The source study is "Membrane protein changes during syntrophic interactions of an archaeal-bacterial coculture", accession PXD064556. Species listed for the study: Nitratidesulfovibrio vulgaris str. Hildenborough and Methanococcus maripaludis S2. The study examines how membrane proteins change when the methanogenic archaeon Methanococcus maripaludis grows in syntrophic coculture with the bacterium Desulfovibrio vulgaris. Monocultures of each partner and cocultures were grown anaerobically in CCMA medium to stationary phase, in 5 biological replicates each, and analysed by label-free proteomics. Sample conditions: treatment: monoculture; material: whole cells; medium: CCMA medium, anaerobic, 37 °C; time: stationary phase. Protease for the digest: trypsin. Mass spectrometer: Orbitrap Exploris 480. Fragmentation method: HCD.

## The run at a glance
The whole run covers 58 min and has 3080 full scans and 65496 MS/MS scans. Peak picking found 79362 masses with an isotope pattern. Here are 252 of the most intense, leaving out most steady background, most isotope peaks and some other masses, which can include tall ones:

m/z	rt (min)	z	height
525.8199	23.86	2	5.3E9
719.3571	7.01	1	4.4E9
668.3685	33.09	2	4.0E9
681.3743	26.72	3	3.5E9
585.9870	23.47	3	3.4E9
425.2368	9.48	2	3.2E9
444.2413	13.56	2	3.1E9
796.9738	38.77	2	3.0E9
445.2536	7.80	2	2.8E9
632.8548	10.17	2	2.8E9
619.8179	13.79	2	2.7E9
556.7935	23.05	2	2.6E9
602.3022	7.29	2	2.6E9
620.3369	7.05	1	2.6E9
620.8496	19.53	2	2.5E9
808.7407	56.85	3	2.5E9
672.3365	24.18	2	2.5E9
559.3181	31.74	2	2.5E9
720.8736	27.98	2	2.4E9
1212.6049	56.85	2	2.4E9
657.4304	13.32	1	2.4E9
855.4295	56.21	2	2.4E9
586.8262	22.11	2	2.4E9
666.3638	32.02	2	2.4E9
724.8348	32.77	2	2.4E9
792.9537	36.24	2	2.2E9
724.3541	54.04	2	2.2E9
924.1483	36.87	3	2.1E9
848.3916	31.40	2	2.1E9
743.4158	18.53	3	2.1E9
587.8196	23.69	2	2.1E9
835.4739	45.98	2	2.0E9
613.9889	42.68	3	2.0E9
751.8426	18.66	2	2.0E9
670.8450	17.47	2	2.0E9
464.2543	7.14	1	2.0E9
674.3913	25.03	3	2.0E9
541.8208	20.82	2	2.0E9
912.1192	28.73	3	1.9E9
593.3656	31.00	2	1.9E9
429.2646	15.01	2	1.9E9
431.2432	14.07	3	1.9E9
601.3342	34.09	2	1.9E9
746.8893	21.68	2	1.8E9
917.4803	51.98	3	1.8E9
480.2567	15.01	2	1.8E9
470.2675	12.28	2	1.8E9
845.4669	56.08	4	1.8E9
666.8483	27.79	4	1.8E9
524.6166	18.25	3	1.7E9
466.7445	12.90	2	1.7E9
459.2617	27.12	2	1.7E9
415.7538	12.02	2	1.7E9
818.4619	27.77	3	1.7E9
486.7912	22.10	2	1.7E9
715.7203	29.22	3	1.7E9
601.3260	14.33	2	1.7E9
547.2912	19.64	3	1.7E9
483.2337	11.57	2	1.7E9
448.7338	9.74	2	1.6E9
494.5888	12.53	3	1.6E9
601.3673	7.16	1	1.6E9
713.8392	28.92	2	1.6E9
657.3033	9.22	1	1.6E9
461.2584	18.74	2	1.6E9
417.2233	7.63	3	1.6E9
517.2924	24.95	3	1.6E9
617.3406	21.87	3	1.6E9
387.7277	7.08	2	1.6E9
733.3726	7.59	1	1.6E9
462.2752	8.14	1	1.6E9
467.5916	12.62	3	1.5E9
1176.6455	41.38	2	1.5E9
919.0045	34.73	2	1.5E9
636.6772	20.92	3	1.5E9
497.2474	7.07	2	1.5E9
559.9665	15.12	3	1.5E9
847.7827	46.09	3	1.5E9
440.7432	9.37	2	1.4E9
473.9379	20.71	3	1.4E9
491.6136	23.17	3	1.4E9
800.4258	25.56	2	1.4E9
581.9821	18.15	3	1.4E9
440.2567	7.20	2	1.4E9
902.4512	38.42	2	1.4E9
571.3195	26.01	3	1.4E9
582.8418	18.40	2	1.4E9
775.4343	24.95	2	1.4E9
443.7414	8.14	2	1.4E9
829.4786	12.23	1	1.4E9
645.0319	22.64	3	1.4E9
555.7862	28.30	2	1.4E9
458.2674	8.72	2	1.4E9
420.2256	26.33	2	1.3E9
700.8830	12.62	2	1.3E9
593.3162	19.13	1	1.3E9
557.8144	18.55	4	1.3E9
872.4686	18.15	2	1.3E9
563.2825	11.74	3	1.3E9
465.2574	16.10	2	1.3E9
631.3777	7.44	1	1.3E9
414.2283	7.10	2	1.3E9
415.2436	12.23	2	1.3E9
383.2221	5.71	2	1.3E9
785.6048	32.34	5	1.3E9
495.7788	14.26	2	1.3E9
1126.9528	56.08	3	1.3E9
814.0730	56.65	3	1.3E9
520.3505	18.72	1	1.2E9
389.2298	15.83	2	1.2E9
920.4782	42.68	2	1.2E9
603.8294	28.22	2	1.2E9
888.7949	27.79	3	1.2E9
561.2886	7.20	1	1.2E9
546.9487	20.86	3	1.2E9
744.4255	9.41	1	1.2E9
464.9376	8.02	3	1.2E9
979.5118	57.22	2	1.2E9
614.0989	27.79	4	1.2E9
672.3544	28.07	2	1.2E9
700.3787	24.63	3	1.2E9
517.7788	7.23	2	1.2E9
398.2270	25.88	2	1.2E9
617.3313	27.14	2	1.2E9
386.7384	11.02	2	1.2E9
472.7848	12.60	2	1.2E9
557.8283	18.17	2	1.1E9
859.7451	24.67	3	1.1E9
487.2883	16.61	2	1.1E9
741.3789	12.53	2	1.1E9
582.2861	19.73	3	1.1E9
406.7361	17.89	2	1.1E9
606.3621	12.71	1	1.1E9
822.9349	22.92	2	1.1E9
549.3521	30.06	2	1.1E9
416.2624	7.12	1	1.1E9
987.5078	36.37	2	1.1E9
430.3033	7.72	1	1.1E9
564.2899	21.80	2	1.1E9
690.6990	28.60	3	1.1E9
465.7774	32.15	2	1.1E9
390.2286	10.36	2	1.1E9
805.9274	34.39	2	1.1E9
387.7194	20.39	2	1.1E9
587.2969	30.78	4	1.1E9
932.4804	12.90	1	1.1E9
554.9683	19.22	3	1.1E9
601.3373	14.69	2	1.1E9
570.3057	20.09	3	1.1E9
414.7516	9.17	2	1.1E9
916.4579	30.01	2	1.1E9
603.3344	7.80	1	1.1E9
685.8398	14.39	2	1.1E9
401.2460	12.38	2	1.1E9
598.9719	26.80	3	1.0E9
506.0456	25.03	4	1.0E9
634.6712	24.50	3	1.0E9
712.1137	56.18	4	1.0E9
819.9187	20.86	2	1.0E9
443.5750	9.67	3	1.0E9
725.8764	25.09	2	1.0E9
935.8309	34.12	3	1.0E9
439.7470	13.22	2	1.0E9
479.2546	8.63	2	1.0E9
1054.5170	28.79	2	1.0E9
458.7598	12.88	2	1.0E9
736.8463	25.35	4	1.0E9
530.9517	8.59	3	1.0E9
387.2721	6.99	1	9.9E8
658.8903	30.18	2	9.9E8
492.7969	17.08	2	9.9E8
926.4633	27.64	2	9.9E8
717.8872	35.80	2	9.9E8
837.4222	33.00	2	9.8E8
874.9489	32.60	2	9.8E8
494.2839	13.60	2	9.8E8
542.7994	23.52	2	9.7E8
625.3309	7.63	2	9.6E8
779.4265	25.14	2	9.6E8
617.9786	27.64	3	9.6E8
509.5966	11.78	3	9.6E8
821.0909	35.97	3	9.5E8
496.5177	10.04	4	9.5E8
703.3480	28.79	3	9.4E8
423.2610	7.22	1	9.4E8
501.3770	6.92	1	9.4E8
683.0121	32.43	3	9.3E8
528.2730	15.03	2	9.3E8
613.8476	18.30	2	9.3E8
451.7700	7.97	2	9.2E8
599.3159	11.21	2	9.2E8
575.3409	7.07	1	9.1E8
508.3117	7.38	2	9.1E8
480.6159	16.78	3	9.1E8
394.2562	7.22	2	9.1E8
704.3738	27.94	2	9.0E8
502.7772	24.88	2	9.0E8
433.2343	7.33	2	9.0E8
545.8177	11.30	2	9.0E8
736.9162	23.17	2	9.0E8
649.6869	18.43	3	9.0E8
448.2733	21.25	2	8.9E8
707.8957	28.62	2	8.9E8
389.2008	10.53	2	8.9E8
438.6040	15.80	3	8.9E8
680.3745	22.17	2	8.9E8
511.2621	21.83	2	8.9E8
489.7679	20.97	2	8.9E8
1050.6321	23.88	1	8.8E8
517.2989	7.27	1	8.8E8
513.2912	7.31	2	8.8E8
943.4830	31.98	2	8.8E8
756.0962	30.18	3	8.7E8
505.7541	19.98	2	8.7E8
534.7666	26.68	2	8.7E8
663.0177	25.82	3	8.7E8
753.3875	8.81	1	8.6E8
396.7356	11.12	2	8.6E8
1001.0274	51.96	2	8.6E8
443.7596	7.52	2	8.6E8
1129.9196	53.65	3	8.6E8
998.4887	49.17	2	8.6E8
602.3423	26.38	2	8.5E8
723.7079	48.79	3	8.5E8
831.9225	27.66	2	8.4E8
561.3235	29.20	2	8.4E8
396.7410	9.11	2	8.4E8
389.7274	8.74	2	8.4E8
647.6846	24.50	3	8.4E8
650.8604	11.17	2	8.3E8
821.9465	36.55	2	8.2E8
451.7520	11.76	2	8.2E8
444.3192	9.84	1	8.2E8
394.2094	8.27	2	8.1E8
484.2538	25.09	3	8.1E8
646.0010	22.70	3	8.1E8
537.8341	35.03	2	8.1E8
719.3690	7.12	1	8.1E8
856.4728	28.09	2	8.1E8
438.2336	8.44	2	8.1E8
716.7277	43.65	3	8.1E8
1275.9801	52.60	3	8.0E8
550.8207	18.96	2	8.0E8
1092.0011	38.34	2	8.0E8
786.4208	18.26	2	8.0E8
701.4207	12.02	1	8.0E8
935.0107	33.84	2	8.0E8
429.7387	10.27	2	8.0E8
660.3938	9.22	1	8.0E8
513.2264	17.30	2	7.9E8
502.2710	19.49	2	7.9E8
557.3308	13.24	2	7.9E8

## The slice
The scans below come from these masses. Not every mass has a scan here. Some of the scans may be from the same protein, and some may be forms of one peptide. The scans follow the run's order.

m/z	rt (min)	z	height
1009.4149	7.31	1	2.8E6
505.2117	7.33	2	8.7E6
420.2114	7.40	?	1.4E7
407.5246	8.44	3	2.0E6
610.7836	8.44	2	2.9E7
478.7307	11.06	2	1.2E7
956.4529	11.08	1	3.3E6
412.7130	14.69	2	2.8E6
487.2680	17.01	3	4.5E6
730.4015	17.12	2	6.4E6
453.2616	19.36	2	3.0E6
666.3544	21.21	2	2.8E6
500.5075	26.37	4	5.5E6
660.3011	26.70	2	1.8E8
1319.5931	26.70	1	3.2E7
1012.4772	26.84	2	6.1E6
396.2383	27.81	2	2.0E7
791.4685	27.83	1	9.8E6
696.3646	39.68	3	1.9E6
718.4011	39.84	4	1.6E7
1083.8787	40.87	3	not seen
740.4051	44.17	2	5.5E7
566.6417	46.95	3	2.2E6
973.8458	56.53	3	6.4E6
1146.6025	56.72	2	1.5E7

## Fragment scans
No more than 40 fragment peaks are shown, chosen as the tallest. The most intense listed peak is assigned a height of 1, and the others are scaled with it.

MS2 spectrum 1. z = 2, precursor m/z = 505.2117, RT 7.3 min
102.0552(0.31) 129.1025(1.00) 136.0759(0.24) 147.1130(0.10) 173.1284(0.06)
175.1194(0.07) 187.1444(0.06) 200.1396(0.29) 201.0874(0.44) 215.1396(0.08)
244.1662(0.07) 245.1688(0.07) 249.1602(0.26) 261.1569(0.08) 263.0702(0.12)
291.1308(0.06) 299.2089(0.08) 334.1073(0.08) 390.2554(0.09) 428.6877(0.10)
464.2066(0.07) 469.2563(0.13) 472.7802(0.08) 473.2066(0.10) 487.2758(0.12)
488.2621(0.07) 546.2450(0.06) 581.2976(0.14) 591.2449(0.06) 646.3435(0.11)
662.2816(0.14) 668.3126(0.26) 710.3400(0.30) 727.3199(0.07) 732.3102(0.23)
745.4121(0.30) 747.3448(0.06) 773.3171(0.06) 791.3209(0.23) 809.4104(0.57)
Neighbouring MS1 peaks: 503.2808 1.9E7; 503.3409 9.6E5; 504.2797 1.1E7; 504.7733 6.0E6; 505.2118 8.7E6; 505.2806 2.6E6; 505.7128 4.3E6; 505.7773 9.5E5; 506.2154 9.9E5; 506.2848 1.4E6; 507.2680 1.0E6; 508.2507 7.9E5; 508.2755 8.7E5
Labelled peaks:
ion	m/z
b2	263.0702
b3	334.1073
b5	591.2449
b6	662.2816
b7	791.3209
y2-H2O	201.0874
b7-H2O	773.3171
imm(E)	102.0552
Peptide: M[Oxidation]DAKEAEEA (99%)
From: A-type ATP synthase subunit D (atpD, Q6LYE5)

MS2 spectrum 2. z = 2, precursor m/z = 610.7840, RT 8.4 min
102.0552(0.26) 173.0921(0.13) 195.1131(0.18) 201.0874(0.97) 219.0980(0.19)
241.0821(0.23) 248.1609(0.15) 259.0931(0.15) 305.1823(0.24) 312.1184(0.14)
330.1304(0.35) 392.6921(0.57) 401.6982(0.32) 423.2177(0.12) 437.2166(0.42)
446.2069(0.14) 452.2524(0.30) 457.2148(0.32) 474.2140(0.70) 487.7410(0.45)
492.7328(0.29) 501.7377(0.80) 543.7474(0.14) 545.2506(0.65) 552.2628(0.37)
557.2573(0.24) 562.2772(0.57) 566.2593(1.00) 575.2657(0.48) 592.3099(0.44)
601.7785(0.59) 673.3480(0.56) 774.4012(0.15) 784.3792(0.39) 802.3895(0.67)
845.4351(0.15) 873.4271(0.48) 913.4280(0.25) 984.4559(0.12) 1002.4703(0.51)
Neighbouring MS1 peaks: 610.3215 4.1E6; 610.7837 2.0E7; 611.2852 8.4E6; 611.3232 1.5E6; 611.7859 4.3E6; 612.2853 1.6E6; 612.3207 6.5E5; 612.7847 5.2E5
Against scan 1, the neutral mass is about 211.14 Da heavier. Shifted by that mass: scan 1's b2 to 474.2140 (b4 here), b3 to 545.2506 (b5 here), b5 to 802.3895 (b7 here), b6 to 873.4271 (b8 here), b7 to 1002.4703 (b9 here).
Labelled peaks:
ion	m/z
y2	219.0980
y10(2+)	575.2657
b4	474.2140
b5	545.2506
b6	673.3480
b7	802.3895
b7(2+)	401.6982
b8	873.4271
b8(2+)	437.2166
b9	1002.4703
b9(2+)	501.7377
b10(2+)	566.2593
y2-H2O	201.0874
y3-H2O	330.1304
b7-H2O	784.3792
b7-H2O(2+)	392.6921
b9-H2O	984.4559
b9-H2O(2+)	492.7328
b10-H2O(2+)	557.2573
a8	845.4351
p-H2O(2+)	601.7785
internal EE-H2O	241.0821
internal EE	259.0931
internal MDAK	446.2069
imm(E)	102.0552
Peptide: ARMDAKEAEEA (99%)
From: A-type ATP synthase subunit D (atpD, Q6LYE5)

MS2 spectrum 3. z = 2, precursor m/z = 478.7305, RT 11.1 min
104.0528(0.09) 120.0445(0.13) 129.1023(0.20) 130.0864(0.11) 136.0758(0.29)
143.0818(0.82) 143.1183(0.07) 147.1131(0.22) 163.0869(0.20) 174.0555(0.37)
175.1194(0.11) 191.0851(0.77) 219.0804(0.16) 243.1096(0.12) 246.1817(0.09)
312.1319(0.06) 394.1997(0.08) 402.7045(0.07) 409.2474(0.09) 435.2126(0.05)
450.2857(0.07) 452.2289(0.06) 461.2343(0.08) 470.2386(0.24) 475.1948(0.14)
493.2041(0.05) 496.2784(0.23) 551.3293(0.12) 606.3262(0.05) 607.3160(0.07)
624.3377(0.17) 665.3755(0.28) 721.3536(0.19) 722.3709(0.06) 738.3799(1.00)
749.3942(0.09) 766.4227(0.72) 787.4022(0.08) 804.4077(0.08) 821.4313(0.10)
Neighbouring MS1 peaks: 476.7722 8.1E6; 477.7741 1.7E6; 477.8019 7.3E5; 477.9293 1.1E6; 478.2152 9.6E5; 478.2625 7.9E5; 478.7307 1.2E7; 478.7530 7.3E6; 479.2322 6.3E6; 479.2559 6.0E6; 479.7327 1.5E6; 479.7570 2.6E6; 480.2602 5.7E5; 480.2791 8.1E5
Labelled peaks:
ion	m/z
y1	147.1131
y2	246.1817
y3	409.2474
y4	496.2784
y5	624.3377
y6	738.3799
y7(2+)	435.2126
b2	219.0804
y1-H2O	129.1023
y1-NH3	130.0864
y5-H2O	606.3262
y5-NH3	607.3160
y6-NH3	721.3536
a2	191.0851
internal NQ	243.1096
internal NQSY	493.2041
imm(M)	104.0528
imm(Y)	136.0758
Peptide: SMNQSYVK (99%)
From: Predicted transcriptional regluator (MMP0719, Q6LZB0)

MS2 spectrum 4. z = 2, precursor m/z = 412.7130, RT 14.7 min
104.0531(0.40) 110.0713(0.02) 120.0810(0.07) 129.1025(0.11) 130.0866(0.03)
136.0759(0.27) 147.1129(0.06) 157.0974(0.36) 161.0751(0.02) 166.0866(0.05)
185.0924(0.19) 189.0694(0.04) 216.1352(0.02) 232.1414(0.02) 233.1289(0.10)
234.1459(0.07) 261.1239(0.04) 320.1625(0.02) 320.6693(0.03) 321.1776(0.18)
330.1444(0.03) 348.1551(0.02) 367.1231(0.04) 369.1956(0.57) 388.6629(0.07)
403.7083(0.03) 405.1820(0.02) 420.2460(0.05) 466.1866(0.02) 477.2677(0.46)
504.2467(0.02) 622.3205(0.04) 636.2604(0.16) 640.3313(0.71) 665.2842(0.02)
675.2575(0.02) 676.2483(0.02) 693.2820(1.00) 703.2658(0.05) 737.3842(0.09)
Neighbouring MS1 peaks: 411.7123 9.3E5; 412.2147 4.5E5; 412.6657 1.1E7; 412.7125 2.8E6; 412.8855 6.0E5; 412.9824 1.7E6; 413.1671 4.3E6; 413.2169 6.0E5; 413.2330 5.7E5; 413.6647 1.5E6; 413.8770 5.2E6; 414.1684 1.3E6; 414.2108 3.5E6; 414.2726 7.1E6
Labelled peaks:
ion	m/z
y1	147.1129
y2	234.1459
y3	321.1776
y4	420.2460
y5	477.2677
y6	640.3313
y6(2+)	320.6693
y7	737.3842
y7(2+)	369.1956
b2	185.0924
b3	348.1551
b4	405.1820
b5	504.2467
y1-H2O	129.1025
y1-NH3	130.0866
y2-H2O	216.1352
y6-H2O	622.3205
b3-H2O	330.1444
a2	157.0974
a3	320.1625
p-H2O(2+)	403.7083
internal PY-CO	233.1289
internal PY	261.1239
imm(Y)	136.0759
Peptide: SPYGVSSK (99%)
From: A-type ATP synthase subunit D (atpD, Q6LYE5)

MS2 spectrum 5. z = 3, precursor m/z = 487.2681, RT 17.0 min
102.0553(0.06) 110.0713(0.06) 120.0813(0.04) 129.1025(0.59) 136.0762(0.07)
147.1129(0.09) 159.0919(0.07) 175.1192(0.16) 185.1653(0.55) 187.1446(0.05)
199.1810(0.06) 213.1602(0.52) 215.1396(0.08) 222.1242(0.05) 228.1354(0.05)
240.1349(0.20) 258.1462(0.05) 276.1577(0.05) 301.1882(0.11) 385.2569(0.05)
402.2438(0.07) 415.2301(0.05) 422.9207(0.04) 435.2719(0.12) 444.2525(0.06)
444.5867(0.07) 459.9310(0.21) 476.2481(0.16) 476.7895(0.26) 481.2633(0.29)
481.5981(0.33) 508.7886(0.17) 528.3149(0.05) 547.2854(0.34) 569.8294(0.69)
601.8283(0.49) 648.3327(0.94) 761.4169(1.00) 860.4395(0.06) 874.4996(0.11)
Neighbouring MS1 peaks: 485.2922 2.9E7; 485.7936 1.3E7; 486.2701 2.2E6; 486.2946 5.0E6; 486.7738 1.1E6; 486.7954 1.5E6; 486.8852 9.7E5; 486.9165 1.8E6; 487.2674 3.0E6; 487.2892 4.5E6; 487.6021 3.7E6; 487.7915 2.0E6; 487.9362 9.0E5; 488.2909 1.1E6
Labelled peaks:
ion	m/z
y1	175.1192
y3	385.2569
y7(2+)	435.2719
y8(2+)	508.7886
y9(2+)	601.8283
y10(3+)	444.2525
b2	258.1462
y8-CH4SO(2+)	476.7895
y9-CH4SO(2+)	569.8294
b2-H2O	240.1349
a1	102.0553
p-H2O(3+)	481.2633
imm(W)	159.0919
y10(3+) isotope	444.5867
p-H2O(3+) isotope	481.5981
Peptide: EKWM[Oxidation]NTIRPLR (90%)
From: Large ribosomal subunit protein eL19 (rpl19e, Q6LXD5)
Likely also present: VLITAATER, charge 2, m/z 487.29; its peaks: b2 213.1602, y4 476.2481, y5 547.2854, y6 648.3327, y7 761.4169, y8 874.4996

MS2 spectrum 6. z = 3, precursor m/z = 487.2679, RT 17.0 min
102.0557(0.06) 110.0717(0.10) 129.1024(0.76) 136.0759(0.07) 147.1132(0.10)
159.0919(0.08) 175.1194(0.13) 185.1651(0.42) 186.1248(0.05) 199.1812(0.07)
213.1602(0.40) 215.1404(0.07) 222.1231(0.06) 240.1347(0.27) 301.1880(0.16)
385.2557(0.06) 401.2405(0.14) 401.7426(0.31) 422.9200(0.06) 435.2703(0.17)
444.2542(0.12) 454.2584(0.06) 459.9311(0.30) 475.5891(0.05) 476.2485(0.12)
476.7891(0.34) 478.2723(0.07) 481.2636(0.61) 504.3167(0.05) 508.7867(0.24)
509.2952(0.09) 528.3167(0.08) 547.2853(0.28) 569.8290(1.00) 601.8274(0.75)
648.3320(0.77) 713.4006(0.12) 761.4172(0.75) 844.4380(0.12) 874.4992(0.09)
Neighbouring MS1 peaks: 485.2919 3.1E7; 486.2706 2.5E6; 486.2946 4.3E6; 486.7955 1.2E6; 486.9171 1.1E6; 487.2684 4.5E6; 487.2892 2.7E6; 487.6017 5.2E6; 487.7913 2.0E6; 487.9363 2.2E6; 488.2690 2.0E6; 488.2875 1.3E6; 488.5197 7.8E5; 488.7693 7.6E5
Labelled peaks:
ion	m/z
y1	147.1132
y3	301.1880
y5	528.3167
y7	713.4006
b4	504.3167
y1-H2O	129.1024
y2-H2O	186.1248
p-H2O(3+)	481.2636
imm(E)	102.0557
imm(Y)	136.0759
Peptide: KYVIENNALNPGK (90%)
From: Predicted transcriptional regluator (MMP0719, Q6LZB0)
Likely also present: VLITAATER, charge 2, m/z 487.29; its peaks: y1 175.1194, b2 213.1602, y4 476.2485, y5 547.2853, y6 648.3320, y7 761.4172, y8 874.4992

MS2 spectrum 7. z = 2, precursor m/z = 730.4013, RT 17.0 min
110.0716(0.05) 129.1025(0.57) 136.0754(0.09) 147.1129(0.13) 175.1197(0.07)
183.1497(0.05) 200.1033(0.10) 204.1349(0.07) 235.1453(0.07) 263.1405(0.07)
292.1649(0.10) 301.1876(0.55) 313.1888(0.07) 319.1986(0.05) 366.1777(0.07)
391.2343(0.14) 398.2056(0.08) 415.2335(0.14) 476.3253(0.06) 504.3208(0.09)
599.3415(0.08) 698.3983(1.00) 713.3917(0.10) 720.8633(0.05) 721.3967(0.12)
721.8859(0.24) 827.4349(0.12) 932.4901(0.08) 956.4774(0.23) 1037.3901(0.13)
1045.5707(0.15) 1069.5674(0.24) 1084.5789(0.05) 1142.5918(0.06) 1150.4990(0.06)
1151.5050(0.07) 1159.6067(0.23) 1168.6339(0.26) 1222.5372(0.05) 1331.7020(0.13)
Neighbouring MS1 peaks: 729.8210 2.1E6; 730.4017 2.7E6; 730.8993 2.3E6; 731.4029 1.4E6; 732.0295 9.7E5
The same neutral mass as scan 6, in a different charge state and at about the same time. The peaks in common include scan 6's b4, y1, y3 and y7.
Labelled peaks:
ion	m/z
y1	147.1129
y2	204.1349
y3	301.1876
y4	415.2335
y6	599.3415
y7	713.3917
y8	827.4349
y9	956.4774
y10	1069.5674
y11	1168.6339
y12	1331.7020
b2	292.1649
b3	391.2343
b4	504.3208
b8	932.4901
b9	1045.5707
b10	1159.6067
y1-H2O	129.1025
y4-NH3	398.2056
b10-NH3	1142.5918
a4	476.3253
p-H2O(2+)	721.3967
p-NH3(2+)	721.8859
internal YV-CO	235.1453
internal YV	263.1405
imm(Y)	136.0754
Peptide: KYVIENNALNPGK (99%)
From: Predicted transcriptional regluator (MMP0719, Q6LZB0)

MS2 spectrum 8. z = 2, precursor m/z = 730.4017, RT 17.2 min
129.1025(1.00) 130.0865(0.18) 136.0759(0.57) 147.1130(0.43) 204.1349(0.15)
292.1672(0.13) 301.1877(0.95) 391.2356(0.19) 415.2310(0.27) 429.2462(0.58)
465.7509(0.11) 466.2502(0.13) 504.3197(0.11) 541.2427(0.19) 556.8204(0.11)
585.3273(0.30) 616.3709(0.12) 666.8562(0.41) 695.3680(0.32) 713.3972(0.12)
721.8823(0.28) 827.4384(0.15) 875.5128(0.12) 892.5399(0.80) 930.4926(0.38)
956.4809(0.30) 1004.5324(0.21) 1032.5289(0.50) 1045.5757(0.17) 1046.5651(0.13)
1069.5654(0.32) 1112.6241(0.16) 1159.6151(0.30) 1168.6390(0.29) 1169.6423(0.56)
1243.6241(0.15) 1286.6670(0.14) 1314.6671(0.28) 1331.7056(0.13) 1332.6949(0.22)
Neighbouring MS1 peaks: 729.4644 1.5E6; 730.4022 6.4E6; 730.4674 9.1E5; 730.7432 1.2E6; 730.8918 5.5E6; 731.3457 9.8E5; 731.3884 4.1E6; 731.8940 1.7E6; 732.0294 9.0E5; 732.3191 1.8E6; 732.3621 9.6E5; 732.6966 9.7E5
The same precursor as scan 7 and at about the same time. Recurring here: scan 7's y3, y4, y7, y8, y9, y10, y11 and y12.
Labelled peaks:
ion	m/z
y1	147.1130
y2	204.1349
y3	301.1877
y4	415.2310
y7	713.3972
y8	827.4384
y9	956.4809
y10	1069.5654
y11	1168.6390
y12	1331.7056
b2	292.1672
b3	391.2356
b4	504.3197
b9	1045.5757
b10	1159.6151
y1-H2O	129.1025
y1-NH3	130.0865
y12-NH3	1314.6671
p-NH3(2+)	721.8823
imm(Y)	136.0759
Peptide: KYVIENNALNPGK (99%)
From: Predicted transcriptional regluator (MMP0719, Q6LZB0)

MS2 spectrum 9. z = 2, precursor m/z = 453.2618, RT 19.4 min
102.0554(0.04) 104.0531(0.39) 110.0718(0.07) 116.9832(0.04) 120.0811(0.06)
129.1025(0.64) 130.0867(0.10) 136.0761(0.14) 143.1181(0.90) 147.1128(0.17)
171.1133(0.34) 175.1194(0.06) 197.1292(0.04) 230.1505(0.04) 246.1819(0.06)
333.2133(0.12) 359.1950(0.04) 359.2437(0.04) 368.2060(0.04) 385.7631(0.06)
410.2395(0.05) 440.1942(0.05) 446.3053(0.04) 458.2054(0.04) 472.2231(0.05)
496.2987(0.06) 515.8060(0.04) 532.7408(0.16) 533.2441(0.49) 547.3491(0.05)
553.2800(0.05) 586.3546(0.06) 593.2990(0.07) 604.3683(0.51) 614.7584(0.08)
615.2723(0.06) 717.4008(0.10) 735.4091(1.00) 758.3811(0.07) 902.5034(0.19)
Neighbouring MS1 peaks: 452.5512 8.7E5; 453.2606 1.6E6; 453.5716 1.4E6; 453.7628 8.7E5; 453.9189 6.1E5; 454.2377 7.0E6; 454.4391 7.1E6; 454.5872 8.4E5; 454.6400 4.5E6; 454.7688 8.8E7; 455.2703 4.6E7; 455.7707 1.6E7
Labelled peaks:
ion	m/z
y1	147.1128
y2	246.1819
y3	333.2133
y4	446.3053
y5	547.3491
y6	604.3683
y7	735.4091
y7(2+)	368.2060
b2	171.1133
y1-H2O	129.1025
y1-NH3	130.0867
y6-H2O	586.3546
y7-H2O	717.4008
a2	143.1181
internal GTLS	359.1950
imm(M)	104.0531
Peptide: AVMGTLSVK (99%)
From: A-type ATP synthase subunit D (atpD, Q6LYE5)

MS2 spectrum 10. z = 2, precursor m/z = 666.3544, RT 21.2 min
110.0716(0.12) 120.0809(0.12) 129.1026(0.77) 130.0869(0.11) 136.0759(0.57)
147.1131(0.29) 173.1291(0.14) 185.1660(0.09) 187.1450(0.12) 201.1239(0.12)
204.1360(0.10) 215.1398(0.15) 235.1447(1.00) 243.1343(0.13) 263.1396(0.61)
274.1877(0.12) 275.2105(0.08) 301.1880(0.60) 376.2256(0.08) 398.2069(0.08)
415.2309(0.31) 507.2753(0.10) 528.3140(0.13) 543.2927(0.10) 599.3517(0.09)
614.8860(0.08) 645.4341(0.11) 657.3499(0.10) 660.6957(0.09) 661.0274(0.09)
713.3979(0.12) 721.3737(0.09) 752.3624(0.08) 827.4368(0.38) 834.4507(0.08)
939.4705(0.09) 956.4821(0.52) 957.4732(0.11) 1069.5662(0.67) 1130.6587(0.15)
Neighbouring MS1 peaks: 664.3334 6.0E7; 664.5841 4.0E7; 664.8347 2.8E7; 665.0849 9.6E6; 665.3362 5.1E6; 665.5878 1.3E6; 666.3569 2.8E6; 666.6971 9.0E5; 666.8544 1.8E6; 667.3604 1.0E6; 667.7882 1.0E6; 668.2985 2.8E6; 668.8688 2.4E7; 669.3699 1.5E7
Compared with scan 6, this peptide measures about 128.09 Da lighter. Recurring here: that scan's y1, y3, y5 and y7. Moved by the same mass: that scan's b4 to 376.2256 (b3 here).
Labelled peaks:
ion	m/z
y1	147.1131
y2	204.1360
y3	301.1880
y4	415.2309
y5	528.3140
y6	599.3517
y7	713.3979
y8	827.4368
y9	956.4821
y10	1069.5662
b2	263.1396
b3	376.2256
y1-H2O	129.1026
y1-NH3	130.0869
y4-NH3	398.2069
a2	235.1447
p-H2O(2+)	657.3499
internal IE-CO	215.1398
internal IE	243.1343
imm(Y)	136.0759
Peptide: YVIENNALNPGK (99%)
From: Predicted transcriptional regluator (MMP0719, Q6LZB0)

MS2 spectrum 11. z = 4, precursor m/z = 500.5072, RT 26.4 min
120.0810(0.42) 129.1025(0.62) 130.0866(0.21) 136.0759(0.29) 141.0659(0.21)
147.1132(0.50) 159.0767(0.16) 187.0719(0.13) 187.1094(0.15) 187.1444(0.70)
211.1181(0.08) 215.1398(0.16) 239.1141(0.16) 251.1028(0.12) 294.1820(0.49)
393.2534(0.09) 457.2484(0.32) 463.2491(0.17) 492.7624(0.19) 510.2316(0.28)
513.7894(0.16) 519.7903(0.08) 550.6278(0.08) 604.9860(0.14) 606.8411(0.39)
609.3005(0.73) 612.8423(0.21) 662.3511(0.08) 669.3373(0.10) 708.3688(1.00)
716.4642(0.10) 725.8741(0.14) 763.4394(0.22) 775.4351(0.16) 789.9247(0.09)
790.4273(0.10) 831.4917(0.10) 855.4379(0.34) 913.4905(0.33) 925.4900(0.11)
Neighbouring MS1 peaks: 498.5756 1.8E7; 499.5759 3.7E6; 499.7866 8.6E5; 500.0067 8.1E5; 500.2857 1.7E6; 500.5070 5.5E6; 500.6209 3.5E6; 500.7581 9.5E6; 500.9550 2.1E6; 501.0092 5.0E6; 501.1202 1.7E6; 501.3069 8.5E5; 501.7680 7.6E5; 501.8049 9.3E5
Labelled peaks: no assignments
Peptide: none found

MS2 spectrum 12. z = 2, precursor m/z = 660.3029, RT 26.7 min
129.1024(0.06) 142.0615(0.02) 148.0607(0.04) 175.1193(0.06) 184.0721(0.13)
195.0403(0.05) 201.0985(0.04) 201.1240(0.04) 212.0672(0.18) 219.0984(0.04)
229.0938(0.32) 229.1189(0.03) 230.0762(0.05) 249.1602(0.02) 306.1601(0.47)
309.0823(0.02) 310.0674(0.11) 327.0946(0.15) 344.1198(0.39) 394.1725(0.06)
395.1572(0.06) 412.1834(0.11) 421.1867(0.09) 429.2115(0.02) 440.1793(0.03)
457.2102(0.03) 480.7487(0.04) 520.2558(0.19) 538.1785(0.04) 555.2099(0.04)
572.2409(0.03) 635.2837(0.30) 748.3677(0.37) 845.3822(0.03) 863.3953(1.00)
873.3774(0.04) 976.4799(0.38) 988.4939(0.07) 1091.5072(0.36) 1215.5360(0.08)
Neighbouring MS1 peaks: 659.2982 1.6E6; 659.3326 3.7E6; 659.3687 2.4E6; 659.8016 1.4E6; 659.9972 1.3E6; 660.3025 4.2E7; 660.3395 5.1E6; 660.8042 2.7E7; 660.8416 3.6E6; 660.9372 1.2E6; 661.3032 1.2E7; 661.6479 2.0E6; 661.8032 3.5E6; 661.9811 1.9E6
Labelled peaks:
ion	m/z
y1	175.1193
y2	306.1601
y3	421.1867
y4	520.2558
y5	635.2837
y6	748.3677
y7	863.3953
y8	976.4799
y9	1091.5072
b2	229.0938
b3	344.1198
b4	457.2102
y7-H2O	845.3822
b2-NH3	212.0672
b3-NH3	327.0946
b4-NH3	440.1793
b5-NH3	555.2099
a2	201.0985
a4	429.2115
internal DI-CO	201.1240
internal DI	229.1189
internal ND	230.0762
Peptide: NNDIDLDVDMR (99%)
From: A-type ATP synthase subunit D (atpD, Q6LYE5)

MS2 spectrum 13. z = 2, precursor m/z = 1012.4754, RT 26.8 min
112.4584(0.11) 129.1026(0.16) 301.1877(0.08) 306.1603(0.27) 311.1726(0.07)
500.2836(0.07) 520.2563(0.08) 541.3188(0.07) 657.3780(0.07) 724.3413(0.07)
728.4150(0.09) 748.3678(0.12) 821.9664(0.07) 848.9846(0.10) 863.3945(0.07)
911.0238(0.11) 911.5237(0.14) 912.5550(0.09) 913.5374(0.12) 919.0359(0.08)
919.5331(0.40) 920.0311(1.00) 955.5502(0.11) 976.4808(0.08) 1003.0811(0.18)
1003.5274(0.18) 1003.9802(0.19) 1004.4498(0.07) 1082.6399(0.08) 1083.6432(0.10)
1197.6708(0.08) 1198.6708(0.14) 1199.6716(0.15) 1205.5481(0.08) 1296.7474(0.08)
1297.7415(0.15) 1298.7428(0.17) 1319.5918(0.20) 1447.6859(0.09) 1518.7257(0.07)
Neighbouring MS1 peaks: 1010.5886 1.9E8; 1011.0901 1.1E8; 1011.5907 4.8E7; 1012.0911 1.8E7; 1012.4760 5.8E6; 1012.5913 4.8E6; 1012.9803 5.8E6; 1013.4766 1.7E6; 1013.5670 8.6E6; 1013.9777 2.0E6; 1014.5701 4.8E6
Relative to scan 12, the neutral mass is about 704.35 Da heavier. The peaks in common include scan 12's y2, y4, y6, y7 and y8.
Labelled peaks:
ion	m/z
y2	306.1603
y4	520.2563
y6	748.3678
y7	863.3945
y8	976.4808
y10	1205.5481
y11	1319.5918
y12	1447.6859
y12(2+)	724.3413
y13	1518.7257
Peptide: EASFAAKNNDIDLDVDMR (65%) or EASFAAKNDNIDLDVDMR (30%)
From: A-type ATP synthase subunit D (atpD, Q6LYE5), if the peptide is right

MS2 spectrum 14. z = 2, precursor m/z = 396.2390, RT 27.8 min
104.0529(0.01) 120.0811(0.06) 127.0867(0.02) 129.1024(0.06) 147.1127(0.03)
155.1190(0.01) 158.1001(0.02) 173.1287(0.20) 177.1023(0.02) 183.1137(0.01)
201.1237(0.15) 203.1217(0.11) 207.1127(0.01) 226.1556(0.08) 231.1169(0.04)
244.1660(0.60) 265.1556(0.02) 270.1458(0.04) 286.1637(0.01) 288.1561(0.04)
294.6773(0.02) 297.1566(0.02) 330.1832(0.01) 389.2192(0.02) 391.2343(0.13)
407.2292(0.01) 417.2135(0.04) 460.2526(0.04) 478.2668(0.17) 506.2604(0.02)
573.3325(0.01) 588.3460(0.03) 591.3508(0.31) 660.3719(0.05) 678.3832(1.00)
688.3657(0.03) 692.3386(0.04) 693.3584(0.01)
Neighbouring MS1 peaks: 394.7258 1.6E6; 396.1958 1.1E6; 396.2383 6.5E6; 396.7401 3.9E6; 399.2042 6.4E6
Labelled peaks:
ion	m/z
y1	147.1127
y2	244.1660
y3	391.2343
y4	478.2668
y5	591.3508
y6	678.3832
b2	201.1237
y1-H2O	129.1024
y2-H2O	226.1556
y4-H2O	460.2526
y6-H2O	660.3719
b2-H2O	183.1137
a2	173.1287
internal SLS-H2O	270.1458
internal SLS	288.1561
imm(F)	120.0811
Peptide: ISLSFPK (99%)
From: Predicted transcriptional regluator (MMP0719, Q6LZB0)

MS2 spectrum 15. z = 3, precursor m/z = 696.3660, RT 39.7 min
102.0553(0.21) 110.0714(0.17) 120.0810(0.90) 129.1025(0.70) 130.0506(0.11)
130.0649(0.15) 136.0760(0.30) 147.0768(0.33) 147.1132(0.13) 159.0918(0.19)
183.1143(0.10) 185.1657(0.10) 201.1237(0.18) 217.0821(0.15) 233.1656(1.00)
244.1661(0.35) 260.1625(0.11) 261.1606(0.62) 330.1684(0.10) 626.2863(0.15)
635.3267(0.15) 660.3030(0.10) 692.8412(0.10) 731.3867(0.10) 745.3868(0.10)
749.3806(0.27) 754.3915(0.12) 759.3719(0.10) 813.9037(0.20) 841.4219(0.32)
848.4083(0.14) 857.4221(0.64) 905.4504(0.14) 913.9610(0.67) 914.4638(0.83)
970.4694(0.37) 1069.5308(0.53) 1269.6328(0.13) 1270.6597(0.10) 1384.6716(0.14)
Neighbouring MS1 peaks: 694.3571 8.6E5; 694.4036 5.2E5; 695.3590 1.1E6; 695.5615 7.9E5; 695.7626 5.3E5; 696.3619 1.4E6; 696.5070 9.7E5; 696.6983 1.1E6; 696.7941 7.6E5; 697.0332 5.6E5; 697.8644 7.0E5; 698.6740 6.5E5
Labelled peaks:
ion	m/z
y5	626.2863
y6	754.3915
y7	841.4219
y8	970.4694
y9	1069.5308
y11	1269.6328
y11(2+)	635.3267
y12	1384.6716
y12(2+)	692.8412
y13(2+)	749.3806
y14(2+)	813.9037
y15(2+)	857.4221
y16(2+)	913.9610
b2	261.1606
b8	905.4504
b13(2+)	731.3867
y15-H2O(2+)	848.4083
a2	233.1656
internal LS-H2O	183.1143
internal LS	201.1237
internal SE	217.0821
internal LSE	330.1684
imm(E)	102.0553
imm(F)	120.0810
imm(Y)	136.0760
y16(2+) isotope	914.4638
Peptide: FLLSELDSIVESKNYSSR (99%)
From: Predicted transcriptional regluator (MMP0719, Q6LZB0)

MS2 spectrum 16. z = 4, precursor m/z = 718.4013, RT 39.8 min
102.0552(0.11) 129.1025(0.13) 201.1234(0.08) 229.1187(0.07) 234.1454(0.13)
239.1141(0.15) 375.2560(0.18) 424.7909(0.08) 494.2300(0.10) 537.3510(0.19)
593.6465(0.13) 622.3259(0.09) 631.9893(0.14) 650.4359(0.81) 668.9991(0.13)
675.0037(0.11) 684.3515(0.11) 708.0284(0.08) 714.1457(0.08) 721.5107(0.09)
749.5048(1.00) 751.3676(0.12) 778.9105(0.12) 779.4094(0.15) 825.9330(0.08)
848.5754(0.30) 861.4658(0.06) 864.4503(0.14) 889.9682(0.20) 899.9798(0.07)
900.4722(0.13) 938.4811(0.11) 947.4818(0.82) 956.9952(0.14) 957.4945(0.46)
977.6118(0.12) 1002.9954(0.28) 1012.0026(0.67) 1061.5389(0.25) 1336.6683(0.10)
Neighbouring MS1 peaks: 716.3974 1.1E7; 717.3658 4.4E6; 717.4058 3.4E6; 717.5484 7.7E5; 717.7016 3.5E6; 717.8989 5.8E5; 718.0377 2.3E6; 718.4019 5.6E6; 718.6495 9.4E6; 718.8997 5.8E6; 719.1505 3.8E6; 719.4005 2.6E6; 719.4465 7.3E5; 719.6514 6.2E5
Labelled peaks: no assignments
Peptide: unidentified

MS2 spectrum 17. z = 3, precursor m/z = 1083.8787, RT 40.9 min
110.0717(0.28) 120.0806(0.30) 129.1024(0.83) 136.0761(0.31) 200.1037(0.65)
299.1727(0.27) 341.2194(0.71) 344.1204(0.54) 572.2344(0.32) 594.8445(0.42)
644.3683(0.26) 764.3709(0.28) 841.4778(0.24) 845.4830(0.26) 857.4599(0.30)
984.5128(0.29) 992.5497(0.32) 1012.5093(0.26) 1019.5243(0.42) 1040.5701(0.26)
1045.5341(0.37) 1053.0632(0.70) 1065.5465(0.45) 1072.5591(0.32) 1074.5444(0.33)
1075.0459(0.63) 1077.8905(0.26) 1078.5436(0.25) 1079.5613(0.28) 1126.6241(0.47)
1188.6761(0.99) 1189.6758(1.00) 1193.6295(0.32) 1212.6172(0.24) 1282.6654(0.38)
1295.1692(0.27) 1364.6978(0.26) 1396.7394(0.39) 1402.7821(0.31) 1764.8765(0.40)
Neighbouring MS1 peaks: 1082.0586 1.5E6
Labelled peaks:
ion	m/z
y7	845.4830
y8	992.5497
y10	1188.6761
y10(2+)	594.8445
y11(2+)	644.3683
y12	1402.7821
y22(2+)	1282.6654
b3	344.1204
b5	572.2344
imm(F)	120.0806
y10 isotope	1189.6758
Peptide: NNDIDLDVDM[Oxidation]RN[Deamidated]IMGIDVPVFEISNVKR at M+1 (35%) or NNDIDLDVDMRNIM[Oxidation]GIDVPVFEISNVKR at M+2 (25%) or NNDIDLDVDM[Oxidation]RNIMGIDVPVFEISNVKR at M+2 (20%) or NDNIDLDVDM[Oxidation]RNIMGIDVPVFEISNVKR at M+2 (5%)
From: A-type ATP synthase subunit D (atpD, Q6LYE5)

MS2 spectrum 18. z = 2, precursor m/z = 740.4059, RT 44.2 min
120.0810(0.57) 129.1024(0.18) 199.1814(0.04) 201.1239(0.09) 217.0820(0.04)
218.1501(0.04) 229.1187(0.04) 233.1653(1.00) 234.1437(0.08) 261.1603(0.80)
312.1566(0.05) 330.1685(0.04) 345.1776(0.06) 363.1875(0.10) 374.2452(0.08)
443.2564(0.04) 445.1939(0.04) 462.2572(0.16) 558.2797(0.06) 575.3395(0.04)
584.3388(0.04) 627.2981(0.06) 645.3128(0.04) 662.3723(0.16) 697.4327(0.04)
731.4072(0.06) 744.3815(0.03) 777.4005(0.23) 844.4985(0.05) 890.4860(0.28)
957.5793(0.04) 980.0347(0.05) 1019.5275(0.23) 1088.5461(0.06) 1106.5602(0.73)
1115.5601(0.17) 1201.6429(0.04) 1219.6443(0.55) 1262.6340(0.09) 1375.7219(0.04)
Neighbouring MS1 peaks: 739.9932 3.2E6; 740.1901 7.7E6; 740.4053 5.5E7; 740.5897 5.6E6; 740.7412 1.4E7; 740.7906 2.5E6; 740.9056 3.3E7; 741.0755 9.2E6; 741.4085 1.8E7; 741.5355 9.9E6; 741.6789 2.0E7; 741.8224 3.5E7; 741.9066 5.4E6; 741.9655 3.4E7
Compared with scan 15, this peptide measures about 607.28 Da lighter. The peaks in common include scan 15's b2. Moved by the same mass: that scan's y7 to 234.1437 (y2 here), y8 to 363.1875 (y3 here), y9 to 462.2572 (y4 here), y12 to 777.4005 (y7 here).
Labelled peaks:
ion	m/z
y2	234.1437
y3	363.1875
y4	462.2572
y5	575.3395
y6	662.3723
y7	777.4005
y8	890.4860
y9	1019.5275
y10	1106.5602
y11	1219.6443
b2	261.1603
b3	374.2452
y1-H2O	129.1024
y3-H2O	345.1776
y10-H2O	1088.5461
y11-H2O	1201.6429
a2	233.1653
internal LS	201.1239
internal SE	217.0820
internal LD	229.1187
internal LSE-H2O	312.1566
internal LSE	330.1685
internal SELD	445.1939
imm(F)	120.0810
Peptide: FLLSELDSIVESK (99%)
From: Predicted transcriptional regluator (MMP0719, Q6LZB0)

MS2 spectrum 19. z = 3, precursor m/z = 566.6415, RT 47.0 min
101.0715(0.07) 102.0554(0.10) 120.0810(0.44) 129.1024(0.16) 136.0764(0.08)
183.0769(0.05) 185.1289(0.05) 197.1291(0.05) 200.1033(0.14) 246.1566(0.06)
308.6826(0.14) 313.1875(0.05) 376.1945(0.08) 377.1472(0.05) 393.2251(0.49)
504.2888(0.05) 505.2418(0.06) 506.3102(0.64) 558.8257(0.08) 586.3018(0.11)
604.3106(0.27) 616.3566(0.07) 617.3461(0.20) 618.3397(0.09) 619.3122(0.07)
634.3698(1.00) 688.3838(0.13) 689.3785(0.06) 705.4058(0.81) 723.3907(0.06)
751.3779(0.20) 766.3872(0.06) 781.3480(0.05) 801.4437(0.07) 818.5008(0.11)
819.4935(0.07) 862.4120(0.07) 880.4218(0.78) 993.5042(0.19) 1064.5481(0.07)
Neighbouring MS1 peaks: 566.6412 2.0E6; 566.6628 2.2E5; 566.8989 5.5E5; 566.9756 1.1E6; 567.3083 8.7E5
Labelled peaks:
ion	m/z
b6	751.3779
b6(2+)	376.1945
b7	880.4218
b8	993.5042
b9	1064.5481
y1-H2O	129.1024
b7-H2O	862.4120
a6	723.3907
imm(E)	102.0554
imm(F)	120.0810
imm(Y)	136.0764
Peptide: FRGLYNEIAGITESK (25%) or anything else (75%)
From: Uncharacterized protein (HNP89_000943, A0A7J9P4J2), if the peptide is right

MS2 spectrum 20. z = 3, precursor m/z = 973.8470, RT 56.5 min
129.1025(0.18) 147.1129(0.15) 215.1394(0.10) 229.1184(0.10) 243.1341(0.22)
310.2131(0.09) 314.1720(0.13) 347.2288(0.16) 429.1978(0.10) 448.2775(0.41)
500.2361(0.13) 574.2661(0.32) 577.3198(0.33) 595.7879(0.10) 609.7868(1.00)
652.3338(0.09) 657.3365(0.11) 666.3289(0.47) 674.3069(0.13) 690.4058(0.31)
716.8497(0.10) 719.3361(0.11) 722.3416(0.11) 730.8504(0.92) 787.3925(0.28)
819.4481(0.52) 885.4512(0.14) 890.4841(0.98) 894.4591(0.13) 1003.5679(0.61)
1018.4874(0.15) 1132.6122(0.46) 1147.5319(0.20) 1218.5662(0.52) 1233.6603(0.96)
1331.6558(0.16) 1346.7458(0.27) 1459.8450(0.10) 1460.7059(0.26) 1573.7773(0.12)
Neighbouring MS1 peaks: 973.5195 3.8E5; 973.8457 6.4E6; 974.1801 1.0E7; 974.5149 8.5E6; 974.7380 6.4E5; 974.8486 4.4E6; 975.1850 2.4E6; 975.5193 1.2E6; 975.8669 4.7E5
Labelled peaks:
ion	m/z
y1	147.1129
y3	347.2288
y4	448.2775
y5	577.3198
y6	690.4058
y7	819.4481
y8	890.4841
y9	1003.5679
y10	1132.6122
y11	1233.6603
y12	1346.7458
b2	229.1184
b4	429.1978
b5	500.2361
b9	1018.4874
b10	1147.5319
b10(2+)	574.2661
b11	1218.5662
b11(2+)	609.7868
b12	1331.6558
b12(2+)	666.3289
b13	1460.7059
b13(2+)	730.8504
b14	1573.7773
b14(2+)	787.3925
b16(2+)	894.4591
y1-H2O	129.1025
b13-NH3(2+)	722.3416
b16-H2O(2+)	885.4512
internal IT	215.1394
internal LE	243.1341
internal EAL	314.1720
Peptide: LDEAAKNFEEALELITELAEIETSIK (99%)
From: A-type ATP synthase subunit D (atpD, Q6LYE5)

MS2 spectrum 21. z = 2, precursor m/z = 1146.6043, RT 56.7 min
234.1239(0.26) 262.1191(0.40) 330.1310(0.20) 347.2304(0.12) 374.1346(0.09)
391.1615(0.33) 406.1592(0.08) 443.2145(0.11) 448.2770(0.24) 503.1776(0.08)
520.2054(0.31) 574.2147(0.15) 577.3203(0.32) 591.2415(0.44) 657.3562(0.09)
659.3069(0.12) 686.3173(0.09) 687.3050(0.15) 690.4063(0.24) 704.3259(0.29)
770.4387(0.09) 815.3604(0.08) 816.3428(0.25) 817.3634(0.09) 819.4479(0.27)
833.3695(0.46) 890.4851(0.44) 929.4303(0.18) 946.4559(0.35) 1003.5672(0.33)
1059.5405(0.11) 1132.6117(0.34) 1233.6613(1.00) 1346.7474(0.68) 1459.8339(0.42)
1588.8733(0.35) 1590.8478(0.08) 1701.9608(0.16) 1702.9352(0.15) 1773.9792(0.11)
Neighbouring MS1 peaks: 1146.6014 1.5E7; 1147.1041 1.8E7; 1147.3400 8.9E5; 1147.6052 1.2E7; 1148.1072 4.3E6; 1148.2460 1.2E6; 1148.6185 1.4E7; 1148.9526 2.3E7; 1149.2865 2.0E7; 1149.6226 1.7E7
Against scan 20, this peptide measures about 627.33 Da lighter. Shared peaks include that scan's y5, y6, y7, y8, y9, y10, y11 and y12. Moved by the same mass: scan 20's b9 to 391.1615 (b3 here), b10 to 520.2054 (b4 here), b11 to 591.2415 (b5 here), b12 to 704.3259 (b6 here), b13 to 833.3695 (b7 here).
Labelled peaks:
ion	m/z
y3	347.2304
y4	448.2770
y5	577.3203
y6	690.4063
y7	819.4479
y8	890.4851
y9	1003.5672
y10	1132.6117
y11	1233.6613
y12	1346.7474
y13	1459.8339
y14	1588.8733
y15	1701.9608
b2	262.1191
b3	391.1615
b4	520.2054
b5	591.2415
b6	704.3259
b7	833.3695
b8	946.4559
b9	1059.5405
b3-NH3	374.1346
b4-NH3	503.1776
b5-NH3	574.2147
b6-H2O	686.3173
b6-NH3	687.3050
b7-H2O	815.3604
b7-NH3	816.3428
b8-NH3	929.4303
a2	234.1239
internal EEA	330.1310
internal FEE	406.1592
internal EEAL	443.2145
Peptide: NFEEALELITELAEIETSIK (99%)
From: A-type ATP synthase subunit D (atpD, Q6LYE5)

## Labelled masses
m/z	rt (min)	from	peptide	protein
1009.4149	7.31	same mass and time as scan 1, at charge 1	M[Oxidation]DAKEAEEA	atpD
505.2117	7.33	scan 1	M[Oxidation]DAKEAEEA	atpD
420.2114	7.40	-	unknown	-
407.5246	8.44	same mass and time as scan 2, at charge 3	ARMDAKEAEEA	atpD
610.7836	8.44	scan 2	ARMDAKEAEEA	atpD
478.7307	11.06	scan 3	SMNQSYVK	Predicted transcriptional regluator (Q6LZB0)
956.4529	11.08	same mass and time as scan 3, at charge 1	SMNQSYVK	Predicted transcriptional regluator (Q6LZB0)
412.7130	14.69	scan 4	SPYGVSSK	atpD
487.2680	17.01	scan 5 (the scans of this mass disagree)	EKWM[Oxidation]NTIRPLR	rpl19e
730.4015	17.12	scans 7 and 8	KYVIENNALNPGK	Predicted transcriptional regluator (Q6LZB0)
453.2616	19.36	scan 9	AVMGTLSVK	atpD
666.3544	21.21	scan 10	YVIENNALNPGK	Predicted transcriptional regluator (Q6LZB0)
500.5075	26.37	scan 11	unknown	-
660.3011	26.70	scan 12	NNDIDLDVDMR	atpD
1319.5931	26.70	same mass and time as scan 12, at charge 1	NNDIDLDVDMR	atpD
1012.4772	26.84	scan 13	EASFAAKNNDIDLDVDMR (uncertain)	atpD, if the peptide is right
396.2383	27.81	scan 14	ISLSFPK	Predicted transcriptional regluator (Q6LZB0)
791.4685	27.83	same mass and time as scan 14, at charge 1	ISLSFPK	Predicted transcriptional regluator (Q6LZB0)
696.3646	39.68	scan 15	FLLSELDSIVESKNYSSR	Predicted transcriptional regluator (Q6LZB0)
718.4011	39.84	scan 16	unknown	-
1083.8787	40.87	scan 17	NNDIDLDVDM[Oxidation]RN[Deamidated]IMGIDVPVFEISNVKR at M+1 (modification uncertain)	atpD
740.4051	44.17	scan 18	FLLSELDSIVESK	Predicted transcriptional regluator (Q6LZB0)
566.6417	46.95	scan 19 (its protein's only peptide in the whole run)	FRGLYNEIAGITESK (only a guess)	Uncharacterized protein (A0A7J9P4J2), if the peptide is right (rests on one peptide)
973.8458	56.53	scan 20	LDEAAKNFEEALELITELAEIETSIK	atpD
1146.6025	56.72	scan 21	NFEEALELITELAEIETSIK	atpD

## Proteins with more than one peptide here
- Scans 1, 2, 4, 9, 12, 17, 20 and 21: 8 peptides of A-type ATP synthase subunit D (atpD, Q6LYE5). These scans cover residues 69-77, 85-112, 120-153 and 204-214 of its 214 residues. Scan 13 may belong here too.
- Scans 3, 6, 7, 8, 10, 14, 15 and 18: 6 peptides of Predicted transcriptional regluator (MMP0719, Q6LZB0). These scans cover residues 7-31, 41-53 and 86-93 of its 135 residues.